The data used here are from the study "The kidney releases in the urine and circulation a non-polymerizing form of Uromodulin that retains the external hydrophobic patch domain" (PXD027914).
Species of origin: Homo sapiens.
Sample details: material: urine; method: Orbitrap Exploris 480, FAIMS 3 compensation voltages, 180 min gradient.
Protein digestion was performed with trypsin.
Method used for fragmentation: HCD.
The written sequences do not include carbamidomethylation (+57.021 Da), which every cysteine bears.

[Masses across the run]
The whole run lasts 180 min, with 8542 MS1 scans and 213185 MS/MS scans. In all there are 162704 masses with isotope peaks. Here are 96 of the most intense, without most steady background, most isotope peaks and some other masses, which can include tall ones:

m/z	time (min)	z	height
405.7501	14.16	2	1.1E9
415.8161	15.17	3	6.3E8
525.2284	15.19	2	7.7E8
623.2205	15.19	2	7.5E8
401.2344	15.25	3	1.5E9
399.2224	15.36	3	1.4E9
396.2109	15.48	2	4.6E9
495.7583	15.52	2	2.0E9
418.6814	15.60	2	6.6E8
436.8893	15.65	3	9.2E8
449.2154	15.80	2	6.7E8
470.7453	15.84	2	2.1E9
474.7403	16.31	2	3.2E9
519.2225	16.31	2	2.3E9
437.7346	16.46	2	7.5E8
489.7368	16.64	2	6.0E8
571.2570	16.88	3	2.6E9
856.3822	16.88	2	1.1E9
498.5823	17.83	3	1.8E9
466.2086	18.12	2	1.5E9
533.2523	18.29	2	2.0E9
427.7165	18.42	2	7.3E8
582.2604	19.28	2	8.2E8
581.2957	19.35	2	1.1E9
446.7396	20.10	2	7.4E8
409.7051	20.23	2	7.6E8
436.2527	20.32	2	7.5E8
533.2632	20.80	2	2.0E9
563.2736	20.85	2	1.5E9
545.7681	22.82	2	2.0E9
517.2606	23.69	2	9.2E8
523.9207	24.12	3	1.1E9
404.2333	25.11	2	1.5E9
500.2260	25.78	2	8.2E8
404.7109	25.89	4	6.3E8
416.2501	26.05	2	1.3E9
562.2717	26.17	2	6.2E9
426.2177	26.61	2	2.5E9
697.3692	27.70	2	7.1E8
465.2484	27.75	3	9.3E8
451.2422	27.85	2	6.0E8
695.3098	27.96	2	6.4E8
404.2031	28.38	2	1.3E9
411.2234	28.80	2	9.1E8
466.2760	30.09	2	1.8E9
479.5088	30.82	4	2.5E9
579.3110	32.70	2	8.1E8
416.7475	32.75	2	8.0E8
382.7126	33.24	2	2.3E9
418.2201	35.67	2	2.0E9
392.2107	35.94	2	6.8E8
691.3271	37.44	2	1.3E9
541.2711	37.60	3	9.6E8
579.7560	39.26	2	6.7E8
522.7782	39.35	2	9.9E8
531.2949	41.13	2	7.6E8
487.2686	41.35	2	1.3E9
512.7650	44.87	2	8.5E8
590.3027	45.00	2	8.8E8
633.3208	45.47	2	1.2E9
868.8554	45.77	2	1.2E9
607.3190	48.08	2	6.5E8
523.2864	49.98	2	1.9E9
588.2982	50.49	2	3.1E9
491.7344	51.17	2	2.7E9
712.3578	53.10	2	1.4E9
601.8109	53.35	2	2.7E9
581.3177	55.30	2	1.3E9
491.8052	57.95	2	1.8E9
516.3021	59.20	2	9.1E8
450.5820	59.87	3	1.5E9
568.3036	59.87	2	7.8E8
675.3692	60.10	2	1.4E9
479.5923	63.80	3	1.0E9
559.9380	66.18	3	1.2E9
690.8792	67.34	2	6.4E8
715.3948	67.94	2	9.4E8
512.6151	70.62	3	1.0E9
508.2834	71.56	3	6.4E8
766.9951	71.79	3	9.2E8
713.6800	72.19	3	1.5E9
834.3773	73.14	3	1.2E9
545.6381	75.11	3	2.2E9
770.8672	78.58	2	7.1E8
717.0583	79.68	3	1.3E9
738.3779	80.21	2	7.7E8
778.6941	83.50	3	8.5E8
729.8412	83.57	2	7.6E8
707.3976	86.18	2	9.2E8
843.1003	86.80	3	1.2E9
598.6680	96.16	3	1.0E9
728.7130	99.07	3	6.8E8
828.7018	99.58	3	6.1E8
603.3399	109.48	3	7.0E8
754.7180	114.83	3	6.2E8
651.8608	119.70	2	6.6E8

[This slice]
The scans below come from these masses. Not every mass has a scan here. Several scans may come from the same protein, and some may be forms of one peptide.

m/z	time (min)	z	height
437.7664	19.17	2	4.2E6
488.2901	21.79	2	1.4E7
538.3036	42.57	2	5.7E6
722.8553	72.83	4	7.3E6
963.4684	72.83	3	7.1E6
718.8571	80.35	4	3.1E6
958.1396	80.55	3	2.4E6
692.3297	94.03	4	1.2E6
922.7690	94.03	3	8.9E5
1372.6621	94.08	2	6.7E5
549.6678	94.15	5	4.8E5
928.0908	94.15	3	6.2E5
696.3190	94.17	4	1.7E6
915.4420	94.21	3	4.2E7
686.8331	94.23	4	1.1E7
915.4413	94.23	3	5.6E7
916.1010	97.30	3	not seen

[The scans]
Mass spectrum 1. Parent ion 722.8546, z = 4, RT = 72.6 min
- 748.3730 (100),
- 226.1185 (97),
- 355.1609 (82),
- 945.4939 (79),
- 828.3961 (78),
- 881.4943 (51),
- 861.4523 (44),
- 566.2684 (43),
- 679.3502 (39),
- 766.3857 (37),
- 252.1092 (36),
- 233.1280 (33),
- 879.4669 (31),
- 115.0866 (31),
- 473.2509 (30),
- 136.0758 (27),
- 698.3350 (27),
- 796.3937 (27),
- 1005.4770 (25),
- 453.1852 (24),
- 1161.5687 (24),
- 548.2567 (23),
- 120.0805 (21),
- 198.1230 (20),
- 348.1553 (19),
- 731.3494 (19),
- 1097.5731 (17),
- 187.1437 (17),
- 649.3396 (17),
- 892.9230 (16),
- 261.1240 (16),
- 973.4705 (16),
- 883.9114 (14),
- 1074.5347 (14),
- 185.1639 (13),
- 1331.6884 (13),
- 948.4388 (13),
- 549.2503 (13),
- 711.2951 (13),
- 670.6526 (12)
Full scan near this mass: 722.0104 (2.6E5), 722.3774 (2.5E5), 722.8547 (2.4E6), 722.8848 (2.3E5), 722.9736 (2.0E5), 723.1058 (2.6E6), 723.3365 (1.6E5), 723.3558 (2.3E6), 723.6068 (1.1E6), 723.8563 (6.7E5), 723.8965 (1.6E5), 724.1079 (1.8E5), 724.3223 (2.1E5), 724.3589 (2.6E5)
Fragment ions: 120.0805 immonium F, 136.0758 immonium Y, 198.1230 int. PQ-CO, 226.1185 int. PQ, 233.1280 int. PY-CO, 252.1092 b2, 261.1240 int. PY, 348.1553 int. PYS, 355.1609 int. PQE, 453.1852 b4, 473.2509 y8 2+, 548.2567 b5-H2O, 566.2684 b5, 649.3396 y5, 670.6526 y17 3+, 679.3502 b6, 698.3350 y12 2+, 711.2951 int. PYSFSE, 748.3730 b7-H2O, 766.3857 b7, 796.3937 y14-CH4SO 2+, 828.3961 y14 2+, 861.4523 b8-H2O, 879.4669 b8, 881.4943 y8-CH4SO, 883.9114 y15-H2O 2+, 892.9230 y15 2+, 945.4939 y8, 948.4388 y16-NH3 2+, 973.4705 y17-CH4SO 2+, 1005.4770 y17 2+, 1074.5347 y9, 1097.5731 y10-CH4SO, 1161.5687 y10
Possible peptides: {"NHNSLLSLPQEPYSFSEPAQQAM(ox)RK": "99%"}
Source protein: Lysosomal alpha-glucosidase (GAA, P10253)

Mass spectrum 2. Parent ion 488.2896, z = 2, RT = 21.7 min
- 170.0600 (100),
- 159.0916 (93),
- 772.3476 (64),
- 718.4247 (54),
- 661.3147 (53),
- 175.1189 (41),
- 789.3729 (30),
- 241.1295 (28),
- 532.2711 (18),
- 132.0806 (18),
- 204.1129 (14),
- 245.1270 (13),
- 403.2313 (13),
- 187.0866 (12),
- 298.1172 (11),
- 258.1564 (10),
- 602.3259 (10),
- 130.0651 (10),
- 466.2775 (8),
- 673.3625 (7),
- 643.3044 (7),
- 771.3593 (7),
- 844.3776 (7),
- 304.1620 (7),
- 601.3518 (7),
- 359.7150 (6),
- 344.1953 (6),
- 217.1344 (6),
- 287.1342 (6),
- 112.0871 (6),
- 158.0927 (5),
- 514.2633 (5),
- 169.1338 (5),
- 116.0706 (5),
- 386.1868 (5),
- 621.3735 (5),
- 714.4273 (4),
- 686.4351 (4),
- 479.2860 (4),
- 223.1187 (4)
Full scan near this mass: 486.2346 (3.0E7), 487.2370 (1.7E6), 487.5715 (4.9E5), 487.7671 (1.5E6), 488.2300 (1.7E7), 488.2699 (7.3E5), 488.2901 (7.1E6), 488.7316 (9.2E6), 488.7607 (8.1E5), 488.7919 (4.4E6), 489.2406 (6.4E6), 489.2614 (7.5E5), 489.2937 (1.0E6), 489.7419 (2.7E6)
Fragment ions: 112.0871 immonium R-NH3, 158.0927 y1-NH3, 175.1189 y1, 241.1295 b2-NH3, 245.1270 y2-NH3, 258.1564 b2, 344.1953 int. PFV, 359.7150 y6 2+, 479.2860 precursor-H2O 2+, 601.3518 b5, 621.3735 y5, 686.4351 a6, 714.4273 b6, 718.4247 y6
Possible peptides: {"TRPFVISR": "99%"}
Source protein: Lysosomal alpha-glucosidase (GAA, P10253)

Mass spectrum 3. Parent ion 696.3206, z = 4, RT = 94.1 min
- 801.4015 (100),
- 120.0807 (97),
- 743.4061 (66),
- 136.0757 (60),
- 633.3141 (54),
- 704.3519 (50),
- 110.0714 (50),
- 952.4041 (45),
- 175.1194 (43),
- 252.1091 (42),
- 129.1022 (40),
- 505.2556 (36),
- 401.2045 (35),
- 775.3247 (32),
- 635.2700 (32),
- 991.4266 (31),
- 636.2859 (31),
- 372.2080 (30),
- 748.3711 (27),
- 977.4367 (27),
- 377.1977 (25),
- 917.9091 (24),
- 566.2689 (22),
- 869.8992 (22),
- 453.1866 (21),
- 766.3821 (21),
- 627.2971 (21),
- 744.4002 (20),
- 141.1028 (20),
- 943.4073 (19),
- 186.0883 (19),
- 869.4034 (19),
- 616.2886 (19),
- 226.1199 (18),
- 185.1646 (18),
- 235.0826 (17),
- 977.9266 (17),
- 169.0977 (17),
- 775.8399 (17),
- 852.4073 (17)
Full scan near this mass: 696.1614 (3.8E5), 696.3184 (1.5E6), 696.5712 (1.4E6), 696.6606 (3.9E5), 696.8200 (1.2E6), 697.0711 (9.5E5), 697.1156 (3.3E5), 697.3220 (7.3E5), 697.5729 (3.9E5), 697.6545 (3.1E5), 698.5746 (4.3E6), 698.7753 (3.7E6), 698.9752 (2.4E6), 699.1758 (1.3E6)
Relative to scan 1, the neutral mass is about 106.14 Da lighter. Shared peaks include that scan's b2, b4, b5 and b7. Moved by the same mass, divided by the ion's charge: scan 1's y17 2+ to 952.4041 (y16 2+ here).
Fragment ions: 110.0714 immonium H, 120.0807 immonium F, 136.0757 immonium Y, 141.1028 int. PA-CO, 169.0977 int. PA, 175.1194 y1, 226.1199 int. PQ, 235.0826 b2-NH3, 252.1091 b2, 377.1977 y3, 401.2045 y7 2+, 453.1866 b4, 505.2556 y4, 566.2689 b5, 616.2886 y5-NH3, 627.2971 int. PAQQAM, 633.3141 y5, 636.2859 b11 2+, 704.3519 y6, 748.3711 b7-H2O, 766.3821 b7, 801.4015 y7, 917.9091 b16-H2O 2+, 943.4073 y16-H2O 2+, 952.4041 y16 2+, 991.4266 b17 2+
Possible peptides: {"NHNSLLSLPQEPYSFSEPAQQAMR with a calcium ion in place of two protons (+37.947 Da); the site is not settled": "90%"}
Source protein: Lysosomal alpha-glucosidase (GAA, P10253)

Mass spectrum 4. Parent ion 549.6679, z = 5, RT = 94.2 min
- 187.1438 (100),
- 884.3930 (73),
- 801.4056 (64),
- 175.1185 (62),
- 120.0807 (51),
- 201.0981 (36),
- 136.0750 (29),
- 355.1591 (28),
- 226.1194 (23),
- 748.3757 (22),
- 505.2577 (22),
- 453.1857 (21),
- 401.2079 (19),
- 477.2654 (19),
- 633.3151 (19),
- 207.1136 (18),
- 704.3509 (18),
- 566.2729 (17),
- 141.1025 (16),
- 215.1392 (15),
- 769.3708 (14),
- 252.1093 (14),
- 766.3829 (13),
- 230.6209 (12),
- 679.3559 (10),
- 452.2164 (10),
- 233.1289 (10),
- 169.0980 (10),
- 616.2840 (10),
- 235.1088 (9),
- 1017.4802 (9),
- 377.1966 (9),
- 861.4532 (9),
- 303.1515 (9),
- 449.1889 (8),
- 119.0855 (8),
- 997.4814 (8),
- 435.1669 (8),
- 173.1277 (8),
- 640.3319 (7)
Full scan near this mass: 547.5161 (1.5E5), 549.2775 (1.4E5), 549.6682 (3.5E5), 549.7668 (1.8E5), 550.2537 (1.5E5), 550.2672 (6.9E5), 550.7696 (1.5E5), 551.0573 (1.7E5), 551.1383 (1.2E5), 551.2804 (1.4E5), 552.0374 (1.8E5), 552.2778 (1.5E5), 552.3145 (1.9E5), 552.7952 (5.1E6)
Compared with scan 3, this peptide measures about 37.95 Da lighter. Recurring here: that scan's b7, y1, y3, y4, y5, y6, y7 and y7 2+.
Fragment ions: 120.0807 immonium F, 136.0750 immonium Y, 141.1025 int. PA-CO, 169.0980 int. PA, 175.1185 y1, 207.1136 int. SF-CO, 226.1194 int. PQ, 235.1088 int. SF, 252.1093 b2, 355.1591 int. PQE, 377.1966 y3, 401.2079 y7 2+, 452.2164 int. PQEP, 453.1857 b4, 505.2577 y4, 566.2729 b5, 616.2840 y5-NH3, 633.3151 y5, 679.3559 b6, 704.3509 y6, 748.3757 b7-H2O, 766.3829 b7, 801.4056 y7, 861.4532 b8-H2O, 1017.4802 y9
Possible peptides: {"NHNSLLSLPQEPYSFSEPAQQAMR": "99%"}
Source protein: Lysosomal alpha-glucosidase (GAA, P10253)

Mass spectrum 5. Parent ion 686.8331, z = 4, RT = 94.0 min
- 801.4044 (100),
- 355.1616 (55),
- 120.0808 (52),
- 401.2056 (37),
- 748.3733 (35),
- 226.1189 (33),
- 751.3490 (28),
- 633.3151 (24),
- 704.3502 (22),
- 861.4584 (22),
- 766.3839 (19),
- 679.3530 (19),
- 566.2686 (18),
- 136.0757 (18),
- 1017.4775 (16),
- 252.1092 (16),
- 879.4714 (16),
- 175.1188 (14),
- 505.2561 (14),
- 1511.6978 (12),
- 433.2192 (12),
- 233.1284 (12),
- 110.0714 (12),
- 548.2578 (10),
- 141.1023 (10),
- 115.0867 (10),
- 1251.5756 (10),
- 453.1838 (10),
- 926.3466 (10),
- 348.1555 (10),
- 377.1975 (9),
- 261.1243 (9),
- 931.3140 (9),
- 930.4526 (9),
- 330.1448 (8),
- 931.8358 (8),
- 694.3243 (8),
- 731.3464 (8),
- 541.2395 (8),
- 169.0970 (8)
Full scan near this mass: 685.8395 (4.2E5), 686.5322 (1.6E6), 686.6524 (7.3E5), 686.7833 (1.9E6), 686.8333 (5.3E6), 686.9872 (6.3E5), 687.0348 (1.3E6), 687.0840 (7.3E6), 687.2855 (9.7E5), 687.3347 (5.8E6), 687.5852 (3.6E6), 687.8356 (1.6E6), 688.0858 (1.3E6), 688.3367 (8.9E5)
Same neutral mass as scan 4, in a different charge state and at about the same time. Recurring here: scan 4's y1, y3, y4, y5, y6, y7, y7 2+ and y9.
Fragment ions: 110.0714 immonium H, 120.0808 immonium F, 136.0757 immonium Y, 141.1023 int. PA-CO, 169.0970 int. PA, 175.1188 y1, 226.1189 int. PQ, 233.1284 int. PY-CO, 252.1092 b2, 261.1243 int. PY, 330.1448 int. PYS-H2O, 348.1555 int. PYS, 355.1616 int. PQE, 377.1975 y3, 401.2056 y7 2+, 453.1838 b4, 505.2561 y4, 548.2578 b5-H2O, 566.2686 b5, 633.3151 y5, 679.3530 b6, 704.3502 y6, 748.3733 b7-H2O, 766.3839 b7, 801.4044 y7, 861.4584 b8-H2O, 879.4714 b8, 930.4526 y8, 1017.4775 y9, 1251.5756 y11, 1511.6978 y13
Possible peptides: {"NHNSLLSLPQEPYSFSEPAQQAMR": "99%"}
Source protein: Lysosomal alpha-glucosidase (GAA, P10253)

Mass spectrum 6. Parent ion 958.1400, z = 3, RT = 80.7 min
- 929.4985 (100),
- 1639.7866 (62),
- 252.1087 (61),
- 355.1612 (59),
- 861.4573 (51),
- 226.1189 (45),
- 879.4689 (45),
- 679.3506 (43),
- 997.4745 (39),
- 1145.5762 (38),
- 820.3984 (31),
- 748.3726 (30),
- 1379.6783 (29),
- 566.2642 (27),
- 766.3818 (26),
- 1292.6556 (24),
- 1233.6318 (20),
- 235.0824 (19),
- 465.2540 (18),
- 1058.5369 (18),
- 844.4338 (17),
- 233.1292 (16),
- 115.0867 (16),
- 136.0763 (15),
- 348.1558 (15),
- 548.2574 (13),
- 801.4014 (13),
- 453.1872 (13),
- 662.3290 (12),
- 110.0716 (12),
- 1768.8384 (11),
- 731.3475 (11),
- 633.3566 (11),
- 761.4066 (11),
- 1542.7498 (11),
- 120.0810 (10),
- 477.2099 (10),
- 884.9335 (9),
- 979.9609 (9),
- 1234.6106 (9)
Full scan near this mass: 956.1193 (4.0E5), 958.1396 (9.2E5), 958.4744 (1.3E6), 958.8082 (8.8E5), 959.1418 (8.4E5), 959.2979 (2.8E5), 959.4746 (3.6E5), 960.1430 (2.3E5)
Against scan 1, the neutral mass is about 15.99 Da lighter. Shared peaks include scan 1's b2, b4, b5, b6, b7 and b8. Moved by the same mass, divided by the ion's charge: scan 1's y5 to 633.3566, y8 to 929.4985, y8 2+ to 465.2540, y9 to 1058.5369, y10 to 1145.5762.
Fragment ions: 110.0716 immonium H, 120.0810 immonium F, 136.0763 immonium Y, 226.1189 int. PQ, 235.0824 b2-NH3, 252.1087 b2, 348.1558 int. PYS, 355.1612 int. PQE, 453.1872 b4, 465.2540 y8 2+, 548.2574 b5-H2O, 566.2642 b5, 633.3566 y5, 662.3290 b6-NH3, 679.3506 b6, 748.3726 b7-H2O, 761.4066 y6, 766.3818 b7, 820.3984 y14 2+, 861.4573 b8-H2O, 879.4689 b8, 884.9335 y15 2+, 929.4985 y8, 997.4745 y17 2+, 1058.5369 y9, 1145.5762 y10, 1233.6318 b11, 1292.6556 y11, 1379.6783 y12, 1542.7498 y13, 1639.7866 y14, 1768.8384 y15
Possible peptides: {"NHNSLLSLPQEPYSFSEPAQQAMRK": "99%"}
Source protein: Lysosomal alpha-glucosidase (GAA, P10253)

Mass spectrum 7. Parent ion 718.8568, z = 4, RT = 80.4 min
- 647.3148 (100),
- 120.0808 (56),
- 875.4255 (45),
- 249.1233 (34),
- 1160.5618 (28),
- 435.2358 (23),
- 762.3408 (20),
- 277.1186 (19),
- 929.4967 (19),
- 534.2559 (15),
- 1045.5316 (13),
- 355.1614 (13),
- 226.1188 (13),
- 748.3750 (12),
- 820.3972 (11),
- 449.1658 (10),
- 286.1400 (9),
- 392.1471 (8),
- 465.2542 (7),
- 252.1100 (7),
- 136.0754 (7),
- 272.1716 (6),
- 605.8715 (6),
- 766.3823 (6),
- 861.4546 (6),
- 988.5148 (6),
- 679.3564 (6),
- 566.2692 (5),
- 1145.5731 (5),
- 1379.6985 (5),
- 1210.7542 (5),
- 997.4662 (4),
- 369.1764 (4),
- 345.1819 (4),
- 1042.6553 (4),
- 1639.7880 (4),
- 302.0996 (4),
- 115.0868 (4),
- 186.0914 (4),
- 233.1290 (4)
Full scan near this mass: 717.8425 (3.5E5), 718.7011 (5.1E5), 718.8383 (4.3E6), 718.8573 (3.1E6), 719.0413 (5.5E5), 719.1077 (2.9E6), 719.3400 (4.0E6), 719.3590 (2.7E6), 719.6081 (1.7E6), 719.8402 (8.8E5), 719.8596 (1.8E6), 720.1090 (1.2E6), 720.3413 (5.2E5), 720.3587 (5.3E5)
The same neutral mass as scan 6, at another charge and at about the same time. Shared peaks include scan 6's b6, b7, y8, y8 2+, y10, y14, y14 2+ and y17 2+.
Fragment ions: 120.0808 immonium F, 136.0754 immonium Y, 252.1100 b2, 355.1614 int. PQE, 465.2542 y8 2+, 566.2692 b5, 679.3564 b6, 748.3750 b7-H2O, 766.3823 b7, 820.3972 y14 2+, 861.4546 b8-H2O, 929.4967 y8, 997.4662 y17 2+, 1145.5731 y10, 1639.7880 y14
Possible peptides: {"NHNSLLSLPQEPYSFSEPAQQAMRK": "90%"}
Source protein: Lysosomal alpha-glucosidase (GAA, P10253)

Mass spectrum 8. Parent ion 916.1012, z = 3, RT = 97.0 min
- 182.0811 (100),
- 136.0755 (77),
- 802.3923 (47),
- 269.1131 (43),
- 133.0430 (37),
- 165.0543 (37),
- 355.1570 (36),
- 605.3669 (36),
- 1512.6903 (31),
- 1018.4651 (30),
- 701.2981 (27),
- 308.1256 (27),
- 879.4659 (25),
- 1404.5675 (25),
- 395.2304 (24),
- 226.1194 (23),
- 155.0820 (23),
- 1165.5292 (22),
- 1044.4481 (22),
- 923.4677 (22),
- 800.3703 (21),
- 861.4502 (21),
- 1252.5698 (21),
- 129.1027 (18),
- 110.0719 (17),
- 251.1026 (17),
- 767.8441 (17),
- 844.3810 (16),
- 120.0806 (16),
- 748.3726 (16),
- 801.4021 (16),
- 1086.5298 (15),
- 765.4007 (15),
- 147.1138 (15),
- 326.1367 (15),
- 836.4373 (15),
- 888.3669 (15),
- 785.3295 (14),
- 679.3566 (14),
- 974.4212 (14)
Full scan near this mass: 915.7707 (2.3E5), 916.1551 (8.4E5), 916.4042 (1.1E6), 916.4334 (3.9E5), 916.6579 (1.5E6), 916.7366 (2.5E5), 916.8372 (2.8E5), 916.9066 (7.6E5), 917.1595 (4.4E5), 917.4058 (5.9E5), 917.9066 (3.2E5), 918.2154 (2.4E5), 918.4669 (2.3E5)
Fragment ions: 110.0719 immonium H, 120.0806 immonium F, 136.0755 immonium Y, 679.3566 b6, 748.3726 b7-H2O, 802.3923 y7, 879.4659 b8, 1018.4651 y9, 1165.5292 y10, 1252.5698 y11, 1512.6903 y13
Possible peptides: {"NHNSLLSLPQEPYSFSEPAQQ(deam)AMR selected as M+1": "85%"}
Source protein: Lysosomal alpha-glucosidase (GAA, P10253)

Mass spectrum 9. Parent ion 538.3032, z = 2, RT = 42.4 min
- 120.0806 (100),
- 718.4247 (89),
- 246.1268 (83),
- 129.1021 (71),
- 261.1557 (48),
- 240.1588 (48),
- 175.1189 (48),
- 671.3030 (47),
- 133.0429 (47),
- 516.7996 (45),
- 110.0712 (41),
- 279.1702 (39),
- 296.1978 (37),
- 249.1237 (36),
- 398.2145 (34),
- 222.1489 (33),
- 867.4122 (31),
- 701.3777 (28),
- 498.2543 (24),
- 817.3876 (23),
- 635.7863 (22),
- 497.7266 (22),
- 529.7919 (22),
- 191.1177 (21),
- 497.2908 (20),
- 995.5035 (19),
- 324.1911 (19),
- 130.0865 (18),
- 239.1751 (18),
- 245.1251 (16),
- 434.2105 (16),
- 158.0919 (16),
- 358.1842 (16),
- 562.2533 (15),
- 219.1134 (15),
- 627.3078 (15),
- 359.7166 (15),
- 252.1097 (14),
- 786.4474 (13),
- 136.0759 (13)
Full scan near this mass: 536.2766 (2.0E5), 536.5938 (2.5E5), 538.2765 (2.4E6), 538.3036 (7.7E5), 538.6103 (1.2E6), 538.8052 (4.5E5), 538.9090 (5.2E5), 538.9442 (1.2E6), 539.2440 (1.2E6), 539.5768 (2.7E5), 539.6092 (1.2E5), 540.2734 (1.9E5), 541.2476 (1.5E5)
Fragment ions: 120.0806 immonium F, 158.0919 y1-NH3, 175.1189 y1, 219.1134 b4-H2O 2+, 245.1251 y2-NH3, 358.1842 b3, 359.7166 y6 2+, 529.7919 precursor-NH3 2+, 701.3777 b6, 718.4247 y6
Possible peptides: {"(carb)-GTRPFVISR": "35%"}
Source protein: Lysosomal alpha-glucosidase (GAA, P10253), if the peptide is right

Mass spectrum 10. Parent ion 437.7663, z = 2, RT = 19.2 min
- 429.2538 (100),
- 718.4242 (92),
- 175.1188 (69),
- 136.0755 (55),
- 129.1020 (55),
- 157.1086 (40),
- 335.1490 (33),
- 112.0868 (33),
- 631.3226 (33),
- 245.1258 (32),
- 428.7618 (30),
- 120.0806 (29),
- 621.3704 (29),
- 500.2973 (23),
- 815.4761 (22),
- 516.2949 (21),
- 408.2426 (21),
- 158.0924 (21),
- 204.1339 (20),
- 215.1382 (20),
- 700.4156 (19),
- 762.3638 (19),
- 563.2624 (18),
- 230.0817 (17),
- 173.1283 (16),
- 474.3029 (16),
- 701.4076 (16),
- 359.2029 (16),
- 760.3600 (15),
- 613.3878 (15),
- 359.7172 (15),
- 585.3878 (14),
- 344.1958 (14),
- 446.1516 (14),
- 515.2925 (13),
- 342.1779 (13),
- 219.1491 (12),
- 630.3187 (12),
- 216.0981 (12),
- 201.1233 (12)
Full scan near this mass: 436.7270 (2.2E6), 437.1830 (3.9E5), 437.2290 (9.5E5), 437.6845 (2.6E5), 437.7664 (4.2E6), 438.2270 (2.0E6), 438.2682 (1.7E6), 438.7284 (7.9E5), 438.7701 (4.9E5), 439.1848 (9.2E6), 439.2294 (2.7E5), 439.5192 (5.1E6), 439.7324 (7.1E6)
Against scan 2, the neutral mass is about 101.05 Da lighter. The peaks in common include that scan's y1, y5, y6 and y6 2+. Moved by the same mass: that scan's b5 to 500.2973 (b4 here), b6 to 613.3878 (b5 here).
Fragment ions: 112.0868 immonium R-NH3, 120.0806 immonium F, 157.1086 y1-H2O, 158.0924 y1-NH3, 173.1283 int. IS-CO, 175.1188 y1, 201.1233 int. IS, 245.1258 y2-NH3, 344.1958 int. PFV, 359.7172 y6 2+, 428.7618 precursor-H2O 2+, 429.2538 precursor-NH3 2+, 474.3029 y4, 500.2973 b4, 585.3878 a5, 613.3878 b5, 621.3704 y5, 700.4156 b6, 718.4242 y6
Possible peptides: {"RPFVISR": "99%"}
Source protein: Lysosomal alpha-glucosidase (GAA, P10253)

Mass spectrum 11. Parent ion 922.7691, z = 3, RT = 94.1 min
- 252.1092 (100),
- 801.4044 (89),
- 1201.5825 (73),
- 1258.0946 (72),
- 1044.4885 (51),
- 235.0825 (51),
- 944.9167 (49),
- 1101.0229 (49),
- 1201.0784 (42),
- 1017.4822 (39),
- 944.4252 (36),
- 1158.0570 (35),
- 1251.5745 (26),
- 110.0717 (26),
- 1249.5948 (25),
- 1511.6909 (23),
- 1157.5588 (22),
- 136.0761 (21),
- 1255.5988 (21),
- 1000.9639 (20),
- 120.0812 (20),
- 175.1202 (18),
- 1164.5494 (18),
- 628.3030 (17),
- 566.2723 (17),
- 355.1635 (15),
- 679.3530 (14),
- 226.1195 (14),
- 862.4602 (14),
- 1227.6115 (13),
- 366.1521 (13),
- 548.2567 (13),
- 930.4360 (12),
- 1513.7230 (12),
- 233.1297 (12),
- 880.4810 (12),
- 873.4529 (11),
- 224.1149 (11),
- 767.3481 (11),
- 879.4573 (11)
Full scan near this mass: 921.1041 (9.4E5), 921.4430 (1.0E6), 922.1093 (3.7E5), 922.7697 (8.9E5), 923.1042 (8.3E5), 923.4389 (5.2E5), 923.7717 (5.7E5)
Relative to scan 5, this peptide measures about 21.98 Da heavier. The peaks in common include that scan's b6, b8, y1, y7, y8, y9, y11 and y13.
Fragment ions: 110.0717 immonium H, 120.0812 immonium F, 136.0761 immonium Y, 175.1202 y1, 224.1149 a2, 226.1195 int. PQ, 235.0825 b2-NH3, 252.1092 b2, 366.1521 b3, 548.2567 b5-H2O, 566.2723 b5, 628.3030 b11 2+, 679.3530 b6, 801.4044 y7, 879.4573 b8, 930.4360 y8, 944.4252 y16 2+, 1000.9639 y17 2+, 1017.4822 y9, 1044.4885 y18 2+, 1101.0229 y19 2+, 1157.5588 y20 2+, 1158.0570 y20 2+ isotope, 1164.5494 y10, 1201.0784 y21 2+, 1201.5825 y21 2+ isotope, 1227.6115 a11, 1249.5948 y22-NH3 2+, 1251.5745 y11, 1255.5988 b11, 1258.0946 y22 2+, 1511.6909 y13
Possible peptides: {"NHNSLLSLPQEPYSFSEPAQQAMR and a sodium ion in place of a proton (+21.982 Da), position not fixed by the fragments": "90%"}
Source protein: Lysosomal alpha-glucosidase (GAA, P10253)

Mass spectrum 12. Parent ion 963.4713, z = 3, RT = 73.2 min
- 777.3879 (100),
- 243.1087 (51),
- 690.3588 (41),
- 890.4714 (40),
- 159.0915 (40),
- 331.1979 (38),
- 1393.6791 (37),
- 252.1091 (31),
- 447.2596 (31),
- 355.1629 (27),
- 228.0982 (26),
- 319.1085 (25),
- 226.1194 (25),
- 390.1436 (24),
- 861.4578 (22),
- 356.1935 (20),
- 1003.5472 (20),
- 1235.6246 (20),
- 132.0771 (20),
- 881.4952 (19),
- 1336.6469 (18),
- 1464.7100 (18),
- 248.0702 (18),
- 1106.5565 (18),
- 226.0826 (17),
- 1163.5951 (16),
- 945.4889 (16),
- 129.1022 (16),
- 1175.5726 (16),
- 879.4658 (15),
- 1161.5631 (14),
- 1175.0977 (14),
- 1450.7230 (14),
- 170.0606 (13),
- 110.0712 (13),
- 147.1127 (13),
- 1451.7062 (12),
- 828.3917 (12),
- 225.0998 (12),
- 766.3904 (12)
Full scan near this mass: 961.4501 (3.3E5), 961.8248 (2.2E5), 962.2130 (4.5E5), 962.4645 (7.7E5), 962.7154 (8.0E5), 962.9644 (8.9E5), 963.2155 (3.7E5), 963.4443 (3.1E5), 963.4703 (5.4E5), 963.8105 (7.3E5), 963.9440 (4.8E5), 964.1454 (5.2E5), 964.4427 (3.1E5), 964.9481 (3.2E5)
The same neutral mass as scan 1, at another charge. Shared peaks include that scan's b2, b7, b8, y8, y10 and y14 2+.
Fragment ions: 110.0712 immonium H, 129.1022 y1-H2O, 147.1127 y1, 252.1091 b2, 766.3904 b7, 828.3917 y14 2+, 861.4578 b8-H2O, 879.4658 b8, 881.4952 y8-CH4SO, 945.4889 y8, 1161.5631 y10, 1175.5726 b21-H2O 2+
Possible peptides: {"NHNSLLSLPQEPYSFSEPAQQAM(ox)RK": "90%"}
Source protein: Lysosomal alpha-glucosidase (GAA, P10253)

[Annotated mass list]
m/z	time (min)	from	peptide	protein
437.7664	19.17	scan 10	RPFVISR	GAA
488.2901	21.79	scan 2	TRPFVISR	GAA
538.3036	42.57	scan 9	(carb)-GTRPFVISR (only a guess)	GAA, if the peptide is right
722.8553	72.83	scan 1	NHNSLLSLPQEPYSFSEPAQQAM(ox)RK	GAA
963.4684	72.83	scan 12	NHNSLLSLPQEPYSFSEPAQQAM(ox)RK	GAA
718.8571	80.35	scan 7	NHNSLLSLPQEPYSFSEPAQQAMRK	GAA
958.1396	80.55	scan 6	NHNSLLSLPQEPYSFSEPAQQAMRK	GAA
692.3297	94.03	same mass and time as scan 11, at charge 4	NHNSLLSLPQEPYSFSEPAQQAMR and a sodium ion in place of a proton (+21.982 Da), position not fixed by the fragments	GAA
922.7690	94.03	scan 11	NHNSLLSLPQEPYSFSEPAQQAMR, carrying a sodium ion in place of a proton (+21.982 Da) at an undetermined site	GAA
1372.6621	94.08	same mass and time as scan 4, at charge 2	NHNSLLSLPQEPYSFSEPAQQAMR	GAA
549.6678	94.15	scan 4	NHNSLLSLPQEPYSFSEPAQQAMR	GAA
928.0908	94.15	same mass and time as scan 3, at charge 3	NHNSLLSLPQEPYSFSEPAQQAMR + a calcium ion in place of two protons (+37.947 Da) (site open)	GAA
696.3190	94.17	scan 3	NHNSLLSLPQEPYSFSEPAQQAMR, carrying a calcium ion in place of two protons (+37.947 Da) at an undetermined site	GAA
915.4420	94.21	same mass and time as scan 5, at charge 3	NHNSLLSLPQEPYSFSEPAQQAMR	GAA
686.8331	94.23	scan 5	NHNSLLSLPQEPYSFSEPAQQAMR	GAA
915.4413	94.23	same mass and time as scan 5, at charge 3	NHNSLLSLPQEPYSFSEPAQQAMR	GAA
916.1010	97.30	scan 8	NHNSLLSLPQEPYSFSEPAQQ(deam)AMR selected as M+1	GAA

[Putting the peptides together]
- Scans 1, 2, 3, 4, 5, 6, 7, 8, 10, 11 and 12: 4 peptides of Lysosomal alpha-glucosidase (GAA, P10253). These scans cover residues 593-600 and 673-697 of its 952 residues. Scan 9 may belong here too.